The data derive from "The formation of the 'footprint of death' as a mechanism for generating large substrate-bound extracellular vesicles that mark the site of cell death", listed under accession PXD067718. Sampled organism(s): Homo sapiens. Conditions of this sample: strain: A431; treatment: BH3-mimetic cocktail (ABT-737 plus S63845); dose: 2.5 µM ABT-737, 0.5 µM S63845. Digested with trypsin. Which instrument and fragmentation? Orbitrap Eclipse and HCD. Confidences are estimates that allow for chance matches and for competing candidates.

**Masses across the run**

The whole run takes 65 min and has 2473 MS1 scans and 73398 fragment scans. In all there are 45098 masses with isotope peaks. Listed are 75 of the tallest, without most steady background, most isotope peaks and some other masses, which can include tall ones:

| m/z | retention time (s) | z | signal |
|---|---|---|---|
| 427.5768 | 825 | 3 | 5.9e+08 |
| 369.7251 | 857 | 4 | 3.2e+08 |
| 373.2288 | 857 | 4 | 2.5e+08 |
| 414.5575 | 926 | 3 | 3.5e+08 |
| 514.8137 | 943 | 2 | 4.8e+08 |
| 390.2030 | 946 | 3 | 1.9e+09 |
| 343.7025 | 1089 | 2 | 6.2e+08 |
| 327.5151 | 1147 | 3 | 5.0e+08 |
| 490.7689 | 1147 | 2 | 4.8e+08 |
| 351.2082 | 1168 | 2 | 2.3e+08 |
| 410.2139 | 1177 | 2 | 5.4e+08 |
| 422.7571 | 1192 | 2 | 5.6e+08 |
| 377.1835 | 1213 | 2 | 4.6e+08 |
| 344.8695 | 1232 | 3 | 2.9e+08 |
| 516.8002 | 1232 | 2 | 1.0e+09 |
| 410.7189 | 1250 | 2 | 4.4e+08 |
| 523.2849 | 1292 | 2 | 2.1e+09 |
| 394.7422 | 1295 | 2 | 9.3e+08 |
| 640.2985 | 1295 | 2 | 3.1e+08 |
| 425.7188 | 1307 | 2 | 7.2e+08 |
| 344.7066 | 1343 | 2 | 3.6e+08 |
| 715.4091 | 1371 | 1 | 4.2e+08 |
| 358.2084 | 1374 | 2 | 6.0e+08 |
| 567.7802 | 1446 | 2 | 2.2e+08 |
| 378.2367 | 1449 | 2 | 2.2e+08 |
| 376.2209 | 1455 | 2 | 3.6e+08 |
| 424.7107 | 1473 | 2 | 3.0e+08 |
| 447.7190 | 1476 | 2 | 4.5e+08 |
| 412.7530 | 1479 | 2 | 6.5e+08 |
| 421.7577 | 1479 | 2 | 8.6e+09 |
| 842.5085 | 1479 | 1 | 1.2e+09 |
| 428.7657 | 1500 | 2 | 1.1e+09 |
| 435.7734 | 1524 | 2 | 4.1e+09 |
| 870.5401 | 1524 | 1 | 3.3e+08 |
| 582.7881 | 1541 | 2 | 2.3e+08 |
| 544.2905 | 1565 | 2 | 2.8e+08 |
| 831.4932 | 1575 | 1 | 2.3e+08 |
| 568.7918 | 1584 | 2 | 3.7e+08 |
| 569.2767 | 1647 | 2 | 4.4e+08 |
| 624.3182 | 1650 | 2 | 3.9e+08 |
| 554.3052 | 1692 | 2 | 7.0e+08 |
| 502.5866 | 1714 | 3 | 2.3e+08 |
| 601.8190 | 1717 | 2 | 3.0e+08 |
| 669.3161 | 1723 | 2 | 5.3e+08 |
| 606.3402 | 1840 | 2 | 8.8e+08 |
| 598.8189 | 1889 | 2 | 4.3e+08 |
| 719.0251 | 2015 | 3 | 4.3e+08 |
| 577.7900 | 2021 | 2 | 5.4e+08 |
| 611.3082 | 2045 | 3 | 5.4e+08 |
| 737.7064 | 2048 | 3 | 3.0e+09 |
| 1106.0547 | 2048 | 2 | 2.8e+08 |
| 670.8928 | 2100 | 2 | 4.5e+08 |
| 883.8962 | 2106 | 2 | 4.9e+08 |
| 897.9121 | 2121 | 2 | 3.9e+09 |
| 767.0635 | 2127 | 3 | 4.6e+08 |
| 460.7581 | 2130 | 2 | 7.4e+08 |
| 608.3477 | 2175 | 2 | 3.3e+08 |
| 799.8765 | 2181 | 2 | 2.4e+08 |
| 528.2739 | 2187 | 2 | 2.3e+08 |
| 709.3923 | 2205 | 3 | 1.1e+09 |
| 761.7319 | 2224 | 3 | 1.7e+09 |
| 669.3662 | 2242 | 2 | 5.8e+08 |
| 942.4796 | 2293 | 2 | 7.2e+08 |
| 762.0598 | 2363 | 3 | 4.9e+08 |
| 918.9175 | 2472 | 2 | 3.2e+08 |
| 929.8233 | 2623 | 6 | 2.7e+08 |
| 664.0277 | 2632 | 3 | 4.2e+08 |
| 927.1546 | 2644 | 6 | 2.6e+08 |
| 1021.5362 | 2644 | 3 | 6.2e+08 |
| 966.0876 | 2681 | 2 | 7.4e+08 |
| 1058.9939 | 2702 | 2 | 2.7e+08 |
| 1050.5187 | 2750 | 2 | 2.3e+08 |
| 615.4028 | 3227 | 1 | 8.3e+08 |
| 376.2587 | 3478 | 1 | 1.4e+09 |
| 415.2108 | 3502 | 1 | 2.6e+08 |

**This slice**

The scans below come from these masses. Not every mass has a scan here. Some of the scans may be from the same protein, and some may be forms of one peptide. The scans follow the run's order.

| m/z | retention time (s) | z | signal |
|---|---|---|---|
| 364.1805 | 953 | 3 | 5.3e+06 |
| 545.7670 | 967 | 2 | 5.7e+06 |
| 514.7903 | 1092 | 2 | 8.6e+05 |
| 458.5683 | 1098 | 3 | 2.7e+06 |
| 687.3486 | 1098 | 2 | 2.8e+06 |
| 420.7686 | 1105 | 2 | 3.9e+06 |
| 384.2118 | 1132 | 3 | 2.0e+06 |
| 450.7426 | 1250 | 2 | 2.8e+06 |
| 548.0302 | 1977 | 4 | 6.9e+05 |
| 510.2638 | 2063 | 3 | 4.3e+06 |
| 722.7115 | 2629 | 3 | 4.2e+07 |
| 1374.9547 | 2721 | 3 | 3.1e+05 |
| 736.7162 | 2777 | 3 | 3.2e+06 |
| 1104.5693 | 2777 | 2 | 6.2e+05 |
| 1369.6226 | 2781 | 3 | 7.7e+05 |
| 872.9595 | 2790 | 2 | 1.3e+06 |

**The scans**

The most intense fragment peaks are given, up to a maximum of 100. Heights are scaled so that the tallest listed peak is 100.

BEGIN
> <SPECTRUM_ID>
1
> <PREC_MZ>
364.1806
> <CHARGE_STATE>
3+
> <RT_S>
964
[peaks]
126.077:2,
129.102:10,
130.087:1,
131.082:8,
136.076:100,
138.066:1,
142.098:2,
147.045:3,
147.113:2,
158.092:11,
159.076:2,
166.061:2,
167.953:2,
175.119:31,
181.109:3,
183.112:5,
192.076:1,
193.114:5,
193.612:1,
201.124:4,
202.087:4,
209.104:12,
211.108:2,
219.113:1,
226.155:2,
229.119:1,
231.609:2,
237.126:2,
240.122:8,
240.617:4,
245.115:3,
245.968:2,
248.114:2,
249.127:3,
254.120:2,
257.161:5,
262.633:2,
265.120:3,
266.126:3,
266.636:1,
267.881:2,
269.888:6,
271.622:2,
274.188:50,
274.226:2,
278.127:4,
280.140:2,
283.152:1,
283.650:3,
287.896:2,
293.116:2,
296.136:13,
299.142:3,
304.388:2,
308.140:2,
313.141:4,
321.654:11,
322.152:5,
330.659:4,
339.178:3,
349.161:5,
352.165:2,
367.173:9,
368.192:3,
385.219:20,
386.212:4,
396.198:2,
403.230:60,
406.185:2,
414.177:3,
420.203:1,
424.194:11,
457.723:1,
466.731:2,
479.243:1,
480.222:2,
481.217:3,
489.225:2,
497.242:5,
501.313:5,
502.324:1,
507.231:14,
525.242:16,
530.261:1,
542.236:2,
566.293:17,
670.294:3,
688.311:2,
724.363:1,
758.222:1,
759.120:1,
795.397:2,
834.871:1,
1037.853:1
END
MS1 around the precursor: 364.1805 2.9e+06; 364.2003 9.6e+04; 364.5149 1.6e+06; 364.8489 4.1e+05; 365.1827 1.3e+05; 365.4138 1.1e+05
Interpreted peaks:
imm(Y)	136.076
y3	403.230
y2	274.188
y1	175.119
y3-H2O	385.219
y4	566.293
b6	525.242
b6-H2O	507.231
b3	296.136
internal AH	209.104
b5	424.194
y1-NH3	158.092
b4	367.173
a2	131.082
y2-NH3	257.161
b4-H2O	349.161
y3-H2O++	193.114
b3-H2O	278.127
internal EV-CO	201.124
a4	339.178
b7-H2O	670.294
y4++	283.650
internal HAG	266.126
internal TY	265.120
internal AH-CO	181.109
y7	795.397
internal AHA	280.140
internal EV-H2O	211.108
b5-H2O	406.185
b2	159.076
a5	396.198
b6-H2O++	254.120
b7	688.311
y8++	466.731
internal EV	229.119
y8-H2O++	457.723
y6	724.363
Top candidate: SAHAGTYEVR [high, 99%]

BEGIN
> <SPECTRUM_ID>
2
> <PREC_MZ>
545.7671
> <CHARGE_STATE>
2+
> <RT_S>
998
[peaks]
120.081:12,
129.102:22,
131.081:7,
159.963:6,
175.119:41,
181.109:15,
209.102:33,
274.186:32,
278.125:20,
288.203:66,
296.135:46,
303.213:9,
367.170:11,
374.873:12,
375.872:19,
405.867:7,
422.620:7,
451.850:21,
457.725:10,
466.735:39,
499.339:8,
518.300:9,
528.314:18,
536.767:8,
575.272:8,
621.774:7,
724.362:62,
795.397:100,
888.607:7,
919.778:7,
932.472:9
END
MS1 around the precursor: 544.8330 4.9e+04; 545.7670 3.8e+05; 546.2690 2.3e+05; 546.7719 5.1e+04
Same neutral mass as scan 1, at another charge. The peaks in common include that scan's b3, b4, y1, y2, y6, y7 and y8++.
Interpreted peaks:
y7	795.397
y6	724.362
b3	296.135
y1	175.119
y8++	466.735
internal AH	209.102
y2	274.186
b3-H2O	278.125
internal AH-CO	181.109
b4	367.170
y8-H2O++	457.725
y8	932.472
prec-H2O++	536.767
a2	131.081
Top candidate: SAHAGTYEVR [high, 99%]

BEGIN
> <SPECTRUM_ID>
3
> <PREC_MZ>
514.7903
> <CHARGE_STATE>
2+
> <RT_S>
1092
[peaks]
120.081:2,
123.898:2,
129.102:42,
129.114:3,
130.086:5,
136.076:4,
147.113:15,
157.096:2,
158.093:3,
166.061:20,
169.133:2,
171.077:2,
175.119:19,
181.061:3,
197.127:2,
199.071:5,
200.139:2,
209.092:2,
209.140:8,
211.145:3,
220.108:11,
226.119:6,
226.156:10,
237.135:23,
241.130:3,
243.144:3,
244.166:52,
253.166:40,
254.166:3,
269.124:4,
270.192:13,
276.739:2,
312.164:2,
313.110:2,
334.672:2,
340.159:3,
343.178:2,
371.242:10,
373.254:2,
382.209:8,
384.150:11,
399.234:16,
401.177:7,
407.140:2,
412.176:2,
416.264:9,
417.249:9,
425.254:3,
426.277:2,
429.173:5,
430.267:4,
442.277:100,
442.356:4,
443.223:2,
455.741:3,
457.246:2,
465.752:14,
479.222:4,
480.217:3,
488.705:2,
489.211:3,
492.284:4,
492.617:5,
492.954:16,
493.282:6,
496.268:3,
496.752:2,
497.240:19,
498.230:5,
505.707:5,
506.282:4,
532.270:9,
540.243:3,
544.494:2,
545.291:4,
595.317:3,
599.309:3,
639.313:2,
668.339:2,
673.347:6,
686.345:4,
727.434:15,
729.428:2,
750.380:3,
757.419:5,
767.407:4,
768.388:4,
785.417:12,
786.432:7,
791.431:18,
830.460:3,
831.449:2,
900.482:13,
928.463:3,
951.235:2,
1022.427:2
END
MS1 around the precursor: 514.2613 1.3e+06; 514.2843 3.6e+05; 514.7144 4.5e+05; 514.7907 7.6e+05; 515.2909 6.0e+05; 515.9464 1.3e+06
Interpreted peaks:
y2	244.166
y1-H2O	129.102
y1	147.113
y8	900.482
b7	785.417
y2-H2O	226.156
y7	786.432
y6	673.347
b2-NH3	226.119
y1-NH3	130.086
a7	757.419
b7-NH3	768.388
b7-H2O	767.407
prec-NH3++	506.282
b6	686.345
y4	430.267
y5	545.291
b5	599.309
b2	243.144
b6-H2O	668.339
b6-H2O++	334.672
Top candidate: KNIQDSVPK [high, 99%]

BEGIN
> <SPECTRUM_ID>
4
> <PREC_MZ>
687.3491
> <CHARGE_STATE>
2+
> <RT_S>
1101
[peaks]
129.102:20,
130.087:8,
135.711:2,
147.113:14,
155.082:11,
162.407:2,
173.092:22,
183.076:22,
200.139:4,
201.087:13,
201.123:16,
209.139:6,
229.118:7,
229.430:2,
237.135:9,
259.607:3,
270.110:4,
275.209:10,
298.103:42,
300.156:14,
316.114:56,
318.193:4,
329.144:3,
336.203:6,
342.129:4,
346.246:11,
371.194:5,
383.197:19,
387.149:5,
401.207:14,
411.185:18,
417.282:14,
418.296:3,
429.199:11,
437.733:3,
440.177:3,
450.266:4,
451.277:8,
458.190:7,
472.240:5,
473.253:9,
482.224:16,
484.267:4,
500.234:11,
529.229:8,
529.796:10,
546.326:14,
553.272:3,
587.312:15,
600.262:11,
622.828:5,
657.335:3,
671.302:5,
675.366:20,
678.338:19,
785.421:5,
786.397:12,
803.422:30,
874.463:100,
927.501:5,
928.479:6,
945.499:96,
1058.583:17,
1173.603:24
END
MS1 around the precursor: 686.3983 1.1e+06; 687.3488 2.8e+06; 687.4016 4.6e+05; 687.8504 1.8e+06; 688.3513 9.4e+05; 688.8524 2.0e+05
Interpreted peaks:
y8	874.463
y9	945.499
b3	316.114
b3-H2O	298.103
y7	803.422
y11	1173.603
b2-H2O	183.076
a2	173.092
y1-H2O	129.102
y6	675.366
prec-H2O++	678.338
b4-H2O	411.185
y10	1058.583
internal DL-CO	201.123
b5-H2O	482.224
y11++	587.312
y1	147.113
y5	546.326
y4	417.282
internal ADL	300.156
b2	201.087
y7-NH3	786.397
y3	346.246
b5	500.234
b4	429.199
y10++	529.796
y2	275.209
y9++	473.253
y1-NH3	130.087
internal DL	229.118
internal AQEE	458.190
y9-NH3	928.479
internal QEE	387.149
internal ADLA	371.194
y12++	622.828
a5	472.240
y7-H2O	785.421
internal AK	200.139
internal AQE	329.144
y8++	437.733
Top candidate: EADLAAQEEAAKK [high, 99%]

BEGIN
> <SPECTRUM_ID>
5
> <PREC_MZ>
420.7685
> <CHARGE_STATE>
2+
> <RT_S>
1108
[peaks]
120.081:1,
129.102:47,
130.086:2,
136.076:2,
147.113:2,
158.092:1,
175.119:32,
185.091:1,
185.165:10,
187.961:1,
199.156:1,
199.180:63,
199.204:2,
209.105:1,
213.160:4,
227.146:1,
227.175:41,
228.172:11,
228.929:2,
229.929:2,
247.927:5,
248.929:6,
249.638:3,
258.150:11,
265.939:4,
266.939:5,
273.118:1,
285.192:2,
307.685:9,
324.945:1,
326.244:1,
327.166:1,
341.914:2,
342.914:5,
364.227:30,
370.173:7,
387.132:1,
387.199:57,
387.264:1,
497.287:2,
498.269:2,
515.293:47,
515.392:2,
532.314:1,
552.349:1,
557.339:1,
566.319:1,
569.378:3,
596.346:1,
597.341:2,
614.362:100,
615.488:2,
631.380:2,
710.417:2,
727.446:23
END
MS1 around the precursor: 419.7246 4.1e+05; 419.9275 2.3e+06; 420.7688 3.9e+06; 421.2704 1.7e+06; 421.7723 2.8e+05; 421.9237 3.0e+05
Interpreted peaks:
y5	614.362
a2	199.180
y3	387.199
y4	515.293
b2	227.175
y1	175.119
y6++	364.227
y6	727.446
internal VK	228.172
y4++	258.150
internal LV-CO	185.165
y5++	307.685
y3-NH3	370.173
internal LV	213.160
y4-NH3++	249.638
y4-NH3	498.269
y4-H2O	497.287
y6-NH3	710.417
y5-NH3	597.341
y5-H2O	596.346
y2-NH3	273.118
y1-NH3	158.092
b3	326.244
Top candidate: ILVKPDR [fairly high, 95%]

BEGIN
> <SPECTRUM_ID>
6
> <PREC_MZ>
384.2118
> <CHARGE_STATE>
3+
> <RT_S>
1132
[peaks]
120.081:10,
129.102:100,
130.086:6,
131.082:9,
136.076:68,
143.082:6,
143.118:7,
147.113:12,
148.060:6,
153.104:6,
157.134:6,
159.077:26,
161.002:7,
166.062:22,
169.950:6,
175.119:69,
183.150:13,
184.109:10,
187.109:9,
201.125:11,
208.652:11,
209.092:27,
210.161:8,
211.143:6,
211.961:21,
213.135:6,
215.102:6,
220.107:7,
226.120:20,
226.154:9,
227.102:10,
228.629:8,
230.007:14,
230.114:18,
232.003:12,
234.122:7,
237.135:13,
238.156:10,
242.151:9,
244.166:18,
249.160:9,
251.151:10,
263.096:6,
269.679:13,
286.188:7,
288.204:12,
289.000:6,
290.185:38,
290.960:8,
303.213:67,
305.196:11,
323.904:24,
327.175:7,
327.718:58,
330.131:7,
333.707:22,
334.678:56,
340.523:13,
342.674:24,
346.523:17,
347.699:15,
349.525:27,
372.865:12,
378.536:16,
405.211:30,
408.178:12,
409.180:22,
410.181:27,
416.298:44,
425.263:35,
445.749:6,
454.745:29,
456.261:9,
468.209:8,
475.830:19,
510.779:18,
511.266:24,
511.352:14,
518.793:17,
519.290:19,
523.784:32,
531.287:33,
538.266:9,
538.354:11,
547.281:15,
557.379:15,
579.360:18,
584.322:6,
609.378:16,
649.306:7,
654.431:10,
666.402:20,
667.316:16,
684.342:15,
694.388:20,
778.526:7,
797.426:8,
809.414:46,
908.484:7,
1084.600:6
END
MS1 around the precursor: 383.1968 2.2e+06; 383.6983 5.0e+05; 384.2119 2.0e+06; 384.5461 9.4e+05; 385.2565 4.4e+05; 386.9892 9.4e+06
Interpreted peaks:
y1	175.119
imm(Y)	136.076
y2	303.213
y6	809.414
y3	416.298
y4++	290.185
y6++	405.211
y7++	454.745
b2-NH3	226.120
y5	694.388
y8++ iso1	519.290
y4	579.360
y8++	518.793
prec-NH3+++	378.536
y5++	347.699
y3++	208.652
internal VDD	330.131
y7	908.484
y2-NH3	286.188
Top candidate: NKVDDYIKR [high, 99%]

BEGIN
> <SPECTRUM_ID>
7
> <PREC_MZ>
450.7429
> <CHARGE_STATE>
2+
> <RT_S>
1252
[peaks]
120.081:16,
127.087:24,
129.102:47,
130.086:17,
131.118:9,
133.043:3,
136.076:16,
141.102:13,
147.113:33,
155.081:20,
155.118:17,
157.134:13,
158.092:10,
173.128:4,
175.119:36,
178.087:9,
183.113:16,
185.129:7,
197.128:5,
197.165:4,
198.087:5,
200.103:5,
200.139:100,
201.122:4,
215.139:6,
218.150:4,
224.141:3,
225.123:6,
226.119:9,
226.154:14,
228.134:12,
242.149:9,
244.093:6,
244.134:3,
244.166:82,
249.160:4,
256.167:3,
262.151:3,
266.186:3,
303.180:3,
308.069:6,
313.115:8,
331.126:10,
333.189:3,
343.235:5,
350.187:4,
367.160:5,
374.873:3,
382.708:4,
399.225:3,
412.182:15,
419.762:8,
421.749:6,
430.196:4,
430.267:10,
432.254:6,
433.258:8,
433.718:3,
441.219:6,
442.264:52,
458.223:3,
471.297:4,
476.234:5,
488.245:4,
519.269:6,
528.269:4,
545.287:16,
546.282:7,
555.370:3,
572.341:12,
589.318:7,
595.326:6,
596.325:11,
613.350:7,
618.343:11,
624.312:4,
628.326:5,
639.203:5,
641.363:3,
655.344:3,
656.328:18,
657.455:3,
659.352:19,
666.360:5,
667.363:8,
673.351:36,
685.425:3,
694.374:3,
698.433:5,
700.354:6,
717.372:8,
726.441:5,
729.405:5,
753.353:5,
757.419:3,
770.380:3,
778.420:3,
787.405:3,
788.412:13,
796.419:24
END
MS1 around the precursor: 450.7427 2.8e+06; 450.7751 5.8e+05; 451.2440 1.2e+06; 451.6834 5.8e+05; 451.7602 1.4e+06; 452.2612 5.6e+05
Relative to scan 3, the neutral mass is about 128.09 Da lighter. The peaks in common include scan 3's y1, y2, y4, y5 and y6.
Interpreted peaks:
a2	200.139
y2	244.166
y1-H2O	129.102
y6	673.351
y1	147.113
y6-NH3	656.328
y1-NH3	130.086
y5	545.287
y2-H2O	226.154
b2	228.134
y4	430.267
internal QDS	331.126
internal QDS-H2O	313.115
y3	343.235
internal QDSV	430.196
y5-NH3	528.269
y6-H2O	655.344
Top candidate: NIQDSVPK [high, 99%]

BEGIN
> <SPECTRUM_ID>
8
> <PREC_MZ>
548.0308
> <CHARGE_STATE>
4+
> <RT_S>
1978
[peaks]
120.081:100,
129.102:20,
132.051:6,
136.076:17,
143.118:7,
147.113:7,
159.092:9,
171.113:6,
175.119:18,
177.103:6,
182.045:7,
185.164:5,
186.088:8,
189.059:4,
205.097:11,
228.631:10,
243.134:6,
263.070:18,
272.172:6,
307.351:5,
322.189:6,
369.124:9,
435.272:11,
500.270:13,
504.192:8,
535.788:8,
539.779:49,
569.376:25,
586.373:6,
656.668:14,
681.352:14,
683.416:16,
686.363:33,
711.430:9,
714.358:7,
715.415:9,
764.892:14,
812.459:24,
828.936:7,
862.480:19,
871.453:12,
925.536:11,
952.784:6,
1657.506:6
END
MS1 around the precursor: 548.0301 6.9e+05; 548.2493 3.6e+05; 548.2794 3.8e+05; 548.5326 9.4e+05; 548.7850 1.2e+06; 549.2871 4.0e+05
Interpreted peaks:
imm(F)	120.081
y7	862.480
y1	175.119
y13++	764.892
y18+++	681.352
y8++	500.270
b2	205.097
y6	715.415
y9++	535.788
y12++	714.358
y14++	828.936
y5	586.373
a2	177.103
Top candidate: FGQAEKTELDAHFENLLAR [high, 99%]

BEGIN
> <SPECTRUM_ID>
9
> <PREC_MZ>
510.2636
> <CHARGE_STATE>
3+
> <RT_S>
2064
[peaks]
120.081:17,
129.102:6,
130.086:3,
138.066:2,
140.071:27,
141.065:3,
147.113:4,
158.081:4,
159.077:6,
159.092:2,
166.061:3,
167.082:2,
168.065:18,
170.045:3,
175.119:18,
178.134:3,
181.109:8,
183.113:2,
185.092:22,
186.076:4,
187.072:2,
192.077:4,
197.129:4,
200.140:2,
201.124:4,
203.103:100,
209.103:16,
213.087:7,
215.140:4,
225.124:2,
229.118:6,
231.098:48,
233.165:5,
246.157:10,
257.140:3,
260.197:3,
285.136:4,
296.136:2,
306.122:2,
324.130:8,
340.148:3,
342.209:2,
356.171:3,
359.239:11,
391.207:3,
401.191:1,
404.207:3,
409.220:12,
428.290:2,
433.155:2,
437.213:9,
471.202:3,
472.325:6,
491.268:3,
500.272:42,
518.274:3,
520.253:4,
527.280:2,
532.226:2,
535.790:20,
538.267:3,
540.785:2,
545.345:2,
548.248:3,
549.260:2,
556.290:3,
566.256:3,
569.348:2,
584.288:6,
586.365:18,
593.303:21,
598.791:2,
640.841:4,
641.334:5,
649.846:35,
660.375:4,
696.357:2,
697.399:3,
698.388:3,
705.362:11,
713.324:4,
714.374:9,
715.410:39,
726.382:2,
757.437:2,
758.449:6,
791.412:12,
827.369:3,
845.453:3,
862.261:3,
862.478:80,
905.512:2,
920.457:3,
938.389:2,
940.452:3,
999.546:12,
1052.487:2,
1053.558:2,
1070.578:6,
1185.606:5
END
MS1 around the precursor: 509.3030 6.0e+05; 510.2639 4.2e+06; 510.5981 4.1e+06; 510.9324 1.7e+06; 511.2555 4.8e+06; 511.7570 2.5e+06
Relative to scan 8, the neutral mass is about 660.33 Da lighter. Recurring here: scan 8's y1, y5, y6, y7, y8++, y9++ and y12++.
Interpreted peaks:
a2	203.103
y7	862.478
b2	231.098
y8++	500.272
y6	715.410
y11++	649.846
y10++	593.303
y9++	535.790
y1	175.119
y5	586.365
imm(F)	120.081
internal AH	209.103
y8	999.546
y3	359.239
y12-H2O++	705.362
y2	246.157
y12++	714.374
internal LDAH	437.213
internal DAH	324.130
internal AH-CO	181.109
b2-H2O	213.087
internal LD	229.118
internal DA-CO	159.077
y9	1070.578
y4	472.325
y11-NH3++	641.334
y10	1185.606
y11-H2O++	640.841
internal HF	285.136
internal LD-CO	201.124
internal HF-CO	257.140
internal DAHF	471.202
y6-NH3	698.388
internal AHF	356.171
y7-NH3	845.453
y6-H2O	697.399
y8-H2O++	491.268
internal DA	187.072
y9-NH3	1053.558
y9-NH3++	527.280
y5-NH3	569.348
y3-NH3	342.209
Top candidate: TELDAHFENLLAR [high, 99%]

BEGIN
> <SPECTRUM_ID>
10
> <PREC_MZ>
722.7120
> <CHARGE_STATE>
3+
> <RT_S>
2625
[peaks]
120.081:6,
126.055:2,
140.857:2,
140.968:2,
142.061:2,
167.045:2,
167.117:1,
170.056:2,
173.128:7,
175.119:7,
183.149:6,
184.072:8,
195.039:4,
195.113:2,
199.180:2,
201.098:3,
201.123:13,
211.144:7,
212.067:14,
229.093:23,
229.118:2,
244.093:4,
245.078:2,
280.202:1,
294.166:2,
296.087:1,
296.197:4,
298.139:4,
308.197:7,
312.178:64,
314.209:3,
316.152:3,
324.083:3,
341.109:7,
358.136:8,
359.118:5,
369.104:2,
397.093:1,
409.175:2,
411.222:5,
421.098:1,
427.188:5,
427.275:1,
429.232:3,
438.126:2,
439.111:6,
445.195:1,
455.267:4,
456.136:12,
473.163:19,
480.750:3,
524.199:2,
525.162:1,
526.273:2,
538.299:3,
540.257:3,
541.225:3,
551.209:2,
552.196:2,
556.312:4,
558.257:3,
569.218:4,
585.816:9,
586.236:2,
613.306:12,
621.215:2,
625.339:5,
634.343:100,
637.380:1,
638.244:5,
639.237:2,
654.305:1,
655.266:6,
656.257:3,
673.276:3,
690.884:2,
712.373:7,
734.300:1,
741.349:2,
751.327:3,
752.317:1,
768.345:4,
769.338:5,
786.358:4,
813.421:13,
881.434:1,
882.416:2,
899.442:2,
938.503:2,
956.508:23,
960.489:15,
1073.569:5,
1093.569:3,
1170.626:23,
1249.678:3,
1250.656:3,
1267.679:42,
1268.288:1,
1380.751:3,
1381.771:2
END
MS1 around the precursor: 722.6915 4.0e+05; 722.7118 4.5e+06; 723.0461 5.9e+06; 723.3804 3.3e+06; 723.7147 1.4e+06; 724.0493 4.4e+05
Interpreted peaks:
y11++	634.343
y2	312.178
y11	1267.679
b2	229.093
y10	1170.626
b4	473.163
y8	960.489
b2-NH3	212.067
y7	813.421
internal IS	201.123
y5	613.306
b4-NH3	456.136
y10++	585.816
b3	358.136
y6	712.373
internal IS-CO	173.128
internal IPP	308.197
b3-NH3	341.109
y1	175.119
internal IP	211.144
b6-H2O	655.266
imm(F)	120.081
internal IP-CO	183.149
y11-H2O++	625.339
y9	1073.569
internal NED	359.118
b7-NH3	769.338
internal DIS-H2O	298.139
internal PPLF	455.267
internal ISI-H2O	296.197
internal NE	244.093
b5-NH3	569.218
b7-H2O	768.345
b7	786.358
internal PPLFT	556.312
b6	673.276
b6-NH3	656.257
a2	201.098
internal DIS	316.152
y11-H2O	1249.678
internal ISI	314.209
y8++	480.750
y12	1380.751
internal DISI	429.232
y11-NH3	1250.656
b8-NH3	882.416
y12++	690.884
y4	526.273
y2-H2O	294.166
b8	899.442
internal DI	229.118
internal PP	195.113
internal ED	245.078
b8-H2O	881.434
internal PP-CO	167.117
internal EDIS	445.195
Top candidate: NNEDISIIPPLFTVSVDHR [high, 99%]

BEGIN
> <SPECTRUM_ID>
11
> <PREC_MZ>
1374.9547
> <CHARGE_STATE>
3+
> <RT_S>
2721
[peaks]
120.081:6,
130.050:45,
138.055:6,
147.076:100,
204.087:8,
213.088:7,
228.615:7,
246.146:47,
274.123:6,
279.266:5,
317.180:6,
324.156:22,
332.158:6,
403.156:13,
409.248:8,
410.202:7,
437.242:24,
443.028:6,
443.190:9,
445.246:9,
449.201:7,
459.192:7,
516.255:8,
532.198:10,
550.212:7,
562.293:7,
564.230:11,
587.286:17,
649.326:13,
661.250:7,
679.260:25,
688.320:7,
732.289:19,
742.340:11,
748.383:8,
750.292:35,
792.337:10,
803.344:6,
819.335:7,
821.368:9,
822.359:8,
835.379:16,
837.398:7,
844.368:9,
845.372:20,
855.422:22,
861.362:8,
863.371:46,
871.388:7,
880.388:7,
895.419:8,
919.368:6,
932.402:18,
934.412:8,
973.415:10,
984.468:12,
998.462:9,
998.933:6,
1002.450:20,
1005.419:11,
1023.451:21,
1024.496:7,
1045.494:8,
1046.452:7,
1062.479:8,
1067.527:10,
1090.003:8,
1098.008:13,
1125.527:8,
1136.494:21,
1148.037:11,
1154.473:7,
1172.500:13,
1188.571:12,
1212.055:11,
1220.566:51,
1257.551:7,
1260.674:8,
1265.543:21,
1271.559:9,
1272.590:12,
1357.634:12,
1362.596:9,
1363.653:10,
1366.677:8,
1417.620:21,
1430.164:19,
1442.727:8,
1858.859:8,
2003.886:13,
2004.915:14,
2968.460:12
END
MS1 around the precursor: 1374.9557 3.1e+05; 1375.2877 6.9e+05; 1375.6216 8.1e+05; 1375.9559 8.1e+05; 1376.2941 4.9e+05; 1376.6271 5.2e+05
Interpreted peaks:
y1	147.076
y23++	1220.566
y2	246.146
b8	863.371
y1-NH3	130.050
b7	750.292
b6	679.260
internal PPEL	437.242
internal PPE	324.156
b10	1136.494
y14	1417.620
b11	1265.543
y19++	1002.450
b8-H2O	845.372
b7-H2O	732.289
internal PDVM(+15.99)K	587.286
a8	835.379
y19	2003.886
y23-CH4SO++	1188.571
y7-NH3	742.340
y23-NH3++	1212.055
b5-H2O	532.198
y10-NH3	973.415
internal ANEQ	443.190
y4	445.246
b12	1362.596
internal PDVM(+15.99)	459.192
b5	550.212
b6-H2O	661.250
internal TFEA	449.201
y6	688.320
internal PD	213.088
internal LC(+57.02)	274.123
y3	317.180
internal PFS	332.158
imm(F)	120.081
Top candidate: ADDTFEALC(+57.02)IEPFSSPPELPDVM(+15.99)KPQDSGSSANEQAVQ [fairly high, 90%]

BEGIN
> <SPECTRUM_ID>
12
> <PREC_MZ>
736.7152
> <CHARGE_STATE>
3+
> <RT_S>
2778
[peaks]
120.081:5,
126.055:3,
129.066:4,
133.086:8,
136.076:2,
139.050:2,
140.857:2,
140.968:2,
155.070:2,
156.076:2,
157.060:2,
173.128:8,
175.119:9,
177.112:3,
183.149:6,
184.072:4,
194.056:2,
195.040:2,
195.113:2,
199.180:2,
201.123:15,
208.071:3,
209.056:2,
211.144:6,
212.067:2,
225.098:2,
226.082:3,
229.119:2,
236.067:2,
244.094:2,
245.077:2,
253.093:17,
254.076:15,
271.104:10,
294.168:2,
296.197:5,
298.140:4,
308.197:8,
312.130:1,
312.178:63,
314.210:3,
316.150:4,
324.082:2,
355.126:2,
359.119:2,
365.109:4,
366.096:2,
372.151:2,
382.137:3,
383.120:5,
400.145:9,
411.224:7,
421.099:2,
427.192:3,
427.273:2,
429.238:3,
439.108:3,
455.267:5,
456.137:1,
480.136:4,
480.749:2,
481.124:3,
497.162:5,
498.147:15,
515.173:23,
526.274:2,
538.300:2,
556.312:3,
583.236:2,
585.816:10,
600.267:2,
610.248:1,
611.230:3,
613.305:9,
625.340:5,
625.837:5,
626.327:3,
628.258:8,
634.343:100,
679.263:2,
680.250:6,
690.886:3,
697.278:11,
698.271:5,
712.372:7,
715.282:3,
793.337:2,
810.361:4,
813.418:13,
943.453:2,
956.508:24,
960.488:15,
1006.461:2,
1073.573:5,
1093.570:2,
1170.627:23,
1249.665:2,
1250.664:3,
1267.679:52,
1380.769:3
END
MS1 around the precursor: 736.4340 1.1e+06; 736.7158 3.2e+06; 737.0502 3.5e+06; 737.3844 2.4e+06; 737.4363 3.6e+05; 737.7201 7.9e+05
Against scan 10, this peptide measures about 42.01 Da heavier. Recurring here: scan 10's y8++, y9, y10, y10++, y11, y11++, y12 and y12++. Moved by the same mass: scan 10's b2 to 271.104, b3 to 400.145, b4 to 515.173, b6 to 715.282.
Interpreted peaks:
y11++	634.343
y2	312.178
y11	1267.679
b4	515.173
y10	1170.627
b2-H2O	253.093
internal IS	201.123
y8	960.488
b4-NH3	498.147
b2-NH3	254.076
y7	813.418
b6-H2O	697.278
y10++	585.816
b2	271.104
b3	400.145
y5	613.305
y1	175.119
internal IS-CO	173.128
b5	628.258
internal IPP	308.197
y6	712.372
internal IP	211.144
internal IP-CO	183.149
internal ISI-H2O	296.197
imm(F)	120.081
y11-H2O++ iso1	625.837
y9	1073.573
b3-NH3	383.120
internal PPLF	455.267
y11-H2O++	625.340
b4-H2O	497.162
internal DIS	316.150
b7-H2O	810.361
internal DIS-H2O	298.140
a1	129.066
internal NE-H2O	226.082
b6	715.282
internal ISI	314.210
y11-H2O iso1	1250.664
y12	1380.769
b3-H2O	382.137
internal PPLFT	556.312
y12++	690.886
b5-NH3	611.230
internal NE	244.094
y11-H2O	1249.665
internal DI	229.119
internal NED	359.119
internal ED	245.077
a3	372.151
internal PP	195.113
y8++	480.749
b1	157.060
y2-H2O	294.168
y4	526.274
b5-H2O	610.248
Top candidate: (+42.01)-NNEDISIIPPLFTVSVDHR [medium, 65%]

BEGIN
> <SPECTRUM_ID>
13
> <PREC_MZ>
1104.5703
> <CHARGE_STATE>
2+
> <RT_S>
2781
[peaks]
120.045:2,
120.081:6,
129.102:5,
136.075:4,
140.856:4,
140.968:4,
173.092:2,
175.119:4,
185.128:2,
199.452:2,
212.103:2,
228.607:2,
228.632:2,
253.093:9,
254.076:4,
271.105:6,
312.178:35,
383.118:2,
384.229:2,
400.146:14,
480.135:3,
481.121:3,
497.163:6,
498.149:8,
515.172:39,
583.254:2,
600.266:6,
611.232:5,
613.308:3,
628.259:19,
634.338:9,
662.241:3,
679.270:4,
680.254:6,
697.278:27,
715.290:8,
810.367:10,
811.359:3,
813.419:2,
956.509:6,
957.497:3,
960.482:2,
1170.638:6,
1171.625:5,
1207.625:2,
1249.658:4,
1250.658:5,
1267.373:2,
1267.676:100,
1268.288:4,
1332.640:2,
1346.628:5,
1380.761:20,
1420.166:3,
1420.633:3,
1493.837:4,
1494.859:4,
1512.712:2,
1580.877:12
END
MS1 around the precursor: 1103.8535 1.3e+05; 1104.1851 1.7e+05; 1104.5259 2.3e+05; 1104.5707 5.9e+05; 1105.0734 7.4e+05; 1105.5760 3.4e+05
Compared with scan 10, the neutral mass is about 42.01 Da heavier. The peaks in common include that scan's y2, y5, y7, y8, y10, y11, y11++ and y12. Moved by the same mass: scan 10's b2 to 271.105, b3 to 400.146, b4 to 515.172, b6 to 715.290.
Interpreted peaks:
y11	1267.676
b4	515.172
y2	312.178
b6-H2O	697.278
y12	1380.761
b5	628.259
b3	400.146
y14	1580.877
b7-H2O	810.367
b2-H2O	253.093
y11++	634.338
b6	715.290
b4-NH3	498.149
b4-H2O	497.163
b2	271.105
imm(F)	120.081
a5	600.266
y10	1170.638
y11-NH3	1250.658
b5-NH3	611.232
y1	175.119
y13	1493.837
b2-NH3	254.076
y11-H2O	1249.658
y5	613.308
y8	960.482
y7	813.419
b3-NH3	383.118
Top candidate: (+42.01)-NNEDISIIPPLFTVSVDHR [medium, 80%]

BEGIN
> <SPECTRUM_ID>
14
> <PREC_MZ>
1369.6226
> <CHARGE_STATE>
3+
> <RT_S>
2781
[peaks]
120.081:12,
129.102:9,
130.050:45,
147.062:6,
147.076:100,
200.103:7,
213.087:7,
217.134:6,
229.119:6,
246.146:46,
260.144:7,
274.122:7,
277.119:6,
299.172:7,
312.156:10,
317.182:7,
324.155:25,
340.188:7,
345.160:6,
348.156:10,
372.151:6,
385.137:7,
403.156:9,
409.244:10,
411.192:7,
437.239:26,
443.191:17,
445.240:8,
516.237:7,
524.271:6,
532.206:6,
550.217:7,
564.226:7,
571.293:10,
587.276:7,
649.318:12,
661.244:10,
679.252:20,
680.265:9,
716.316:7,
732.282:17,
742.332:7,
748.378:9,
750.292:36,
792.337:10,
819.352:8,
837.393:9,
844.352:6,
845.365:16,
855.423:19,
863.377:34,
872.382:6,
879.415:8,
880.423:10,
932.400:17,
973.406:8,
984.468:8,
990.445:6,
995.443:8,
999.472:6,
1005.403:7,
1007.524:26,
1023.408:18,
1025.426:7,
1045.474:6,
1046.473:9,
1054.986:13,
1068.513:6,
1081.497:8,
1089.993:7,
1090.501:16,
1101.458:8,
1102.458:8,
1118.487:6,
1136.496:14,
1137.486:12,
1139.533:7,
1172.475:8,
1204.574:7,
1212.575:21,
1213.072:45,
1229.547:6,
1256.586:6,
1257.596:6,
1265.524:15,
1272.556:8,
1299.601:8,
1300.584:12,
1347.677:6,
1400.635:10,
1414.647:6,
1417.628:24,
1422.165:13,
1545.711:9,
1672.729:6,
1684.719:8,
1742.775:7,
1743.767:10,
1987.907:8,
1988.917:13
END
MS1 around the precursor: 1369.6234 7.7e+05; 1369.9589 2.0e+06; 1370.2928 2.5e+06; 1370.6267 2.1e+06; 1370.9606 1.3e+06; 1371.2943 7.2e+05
Compared with scan 11, this peptide measures about 16.00 Da lighter. Shared peaks include that scan's b8, b10, b11, y1, y2, y3, y4 and y14. Shifted by that mass, divided by the ion's charge: that scan's y19 to 1987.907, y23++ to 1212.575.
Interpreted peaks:
y1	147.076
y2	246.146
y1-NH3	130.050
y23++ iso1	1213.072
b7	750.292
b8	863.377
internal PPEL	437.239
internal PPE	324.155
y14	1417.628
y23++	1212.575
b6	679.252
b9	1023.408
b7-H2O	732.282
internal ANEQ	443.191
b8-H2O	845.365
b11	1265.524
b10	1136.496
y19 iso1	1988.917
imm(F)	120.081
internal PPELPD	649.318
b6-H2O	661.244
internal PDV	312.156
internal FEA	348.156
internal PDVMK	571.293
y15	1545.711
y4	445.240
y10-NH3	973.406
y17-H2O++	879.415
y25++	1299.601
y19	1987.907
internal QA	200.103
b9-H2O	1005.403
y3-H2O	299.172
y3	317.182
internal LC(+57.02)	274.122
internal MK	260.144
b4-H2O	385.137
y7-NH3	742.332
internal IEP	340.188
b5	550.217
internal PD	213.087
b5-H2O	532.206
y2-NH3	229.119
internal FE	277.119
internal ALC(+57.02)	345.160
b10-H2O	1118.487
y10	990.445
internal NEQ	372.151
Top candidate: ADDTFEALC(+57.02)IEPFSSPPELPDVMKPQDSGSSANEQAVQ [fairly high, 90%]

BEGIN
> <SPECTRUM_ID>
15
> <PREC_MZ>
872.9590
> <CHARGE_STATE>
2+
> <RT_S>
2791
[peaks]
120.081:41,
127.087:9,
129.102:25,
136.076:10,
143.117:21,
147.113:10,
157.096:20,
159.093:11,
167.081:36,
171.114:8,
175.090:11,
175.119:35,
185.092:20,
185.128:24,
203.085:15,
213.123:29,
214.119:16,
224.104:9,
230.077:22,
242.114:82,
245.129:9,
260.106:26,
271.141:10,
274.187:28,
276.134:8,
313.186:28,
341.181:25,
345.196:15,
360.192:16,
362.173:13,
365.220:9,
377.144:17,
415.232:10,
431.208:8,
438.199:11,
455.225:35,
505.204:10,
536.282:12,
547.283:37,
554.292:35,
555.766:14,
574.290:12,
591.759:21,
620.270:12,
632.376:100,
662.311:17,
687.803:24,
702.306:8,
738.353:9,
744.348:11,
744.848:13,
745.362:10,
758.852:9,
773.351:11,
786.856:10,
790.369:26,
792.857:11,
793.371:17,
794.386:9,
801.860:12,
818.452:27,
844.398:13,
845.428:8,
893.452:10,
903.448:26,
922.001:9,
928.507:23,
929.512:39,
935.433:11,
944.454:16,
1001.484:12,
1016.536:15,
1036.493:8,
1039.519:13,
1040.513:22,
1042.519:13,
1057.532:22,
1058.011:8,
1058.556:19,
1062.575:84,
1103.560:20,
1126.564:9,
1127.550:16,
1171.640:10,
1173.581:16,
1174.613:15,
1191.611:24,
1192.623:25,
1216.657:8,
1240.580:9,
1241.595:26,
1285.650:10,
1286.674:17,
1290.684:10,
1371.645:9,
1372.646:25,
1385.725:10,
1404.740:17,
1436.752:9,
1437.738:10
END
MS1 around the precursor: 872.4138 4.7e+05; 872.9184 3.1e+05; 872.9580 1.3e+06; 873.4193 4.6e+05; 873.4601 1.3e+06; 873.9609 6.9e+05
Interpreted peaks:
y6	632.376
y9	1062.575
b3	242.114
imm(F)	120.081
b2-H2O	167.081
b5	455.225
b6	554.292
a4	313.186
y7	818.452
y1-H2O	129.102
y10 iso1	1192.623
b4	341.181
y10	1191.611
b2	185.092
a2	157.096
y12	1404.740
a3	214.119
b6-H2O	536.282
imm(W)	159.093
b5-NH3	438.199
internal GVN	271.141
y1	147.113
y11	1290.684
internal PGLF	415.232
b3-H2O	224.104
y3	365.220
internal PFW	431.208
Top candidate: (+42.01)-AAGVNVEPFWPGLFAK [fairly high, 85%]

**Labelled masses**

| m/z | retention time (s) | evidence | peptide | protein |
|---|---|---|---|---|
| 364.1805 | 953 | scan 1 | SAHAGTYEVR | SSR4 |
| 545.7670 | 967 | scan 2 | SAHAGTYEVR | SSR4 |
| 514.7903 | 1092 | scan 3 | KNIQDSVPK | DNM1L |
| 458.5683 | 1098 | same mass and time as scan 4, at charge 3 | EADLAAQEEAAKK | MRPL11 |
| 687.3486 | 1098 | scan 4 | EADLAAQEEAAKK | MRPL11 |
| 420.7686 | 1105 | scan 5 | ILVKPDR | MRPL11 |
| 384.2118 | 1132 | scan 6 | NKVDDYIKR | UBE2F |
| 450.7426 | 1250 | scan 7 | NIQDSVPK | DNM1L |
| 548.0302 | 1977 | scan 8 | FGQAEKTELDAHFENLLAR | SH3GLB2 |
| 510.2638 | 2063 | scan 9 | TELDAHFENLLAR | SH3GLB2 |
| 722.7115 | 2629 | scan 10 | NNEDISIIPPLFTVSVDHR | SSR4 |
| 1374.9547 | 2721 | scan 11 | ADDTFEALC(+57.02)IEPFSSPPELPDVM(+15.99)KPQDSGSSANEQAVQ | ELOB |
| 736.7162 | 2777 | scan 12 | (+42.01)-NNEDISIIPPLFTVSVDHR (uncertain) | SSR4, if the peptide is right |
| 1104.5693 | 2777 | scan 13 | (+42.01)-NNEDISIIPPLFTVSVDHR (uncertain) | SSR4, if the peptide is right |
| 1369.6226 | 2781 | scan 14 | ADDTFEALC(+57.02)IEPFSSPPELPDVMKPQDSGSSANEQAVQ | ELOB |
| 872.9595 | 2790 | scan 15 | (+42.01)-AAGVNVEPFWPGLFAK | RPLP1 |

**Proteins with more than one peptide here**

- Scans 1, 2 and 10: 2 peptides of Translocon-associated protein subunit delta (SSR4, P51571). These scans cover residues 96-105 and 121-139 of its 173 residues. Scans 12 and 13 may belong here too.
- Scans 3 and 7: 2 peptides of Dynamin-1-like protein (DNM1L, O00429). These scans cover residues 660-668 of its 736 residues.
- Scans 4 and 5: 2 peptides of Large ribosomal subunit protein uL11m (MRPL11, Q9Y3B7). These scans cover residues 70-76 and 180-192 of its 192 residues.
- Scans 8 and 9: 2 peptides of Endophilin-B2 (SH3GLB2, Q9NR46). These scans cover residues 27-45 of its 395 residues.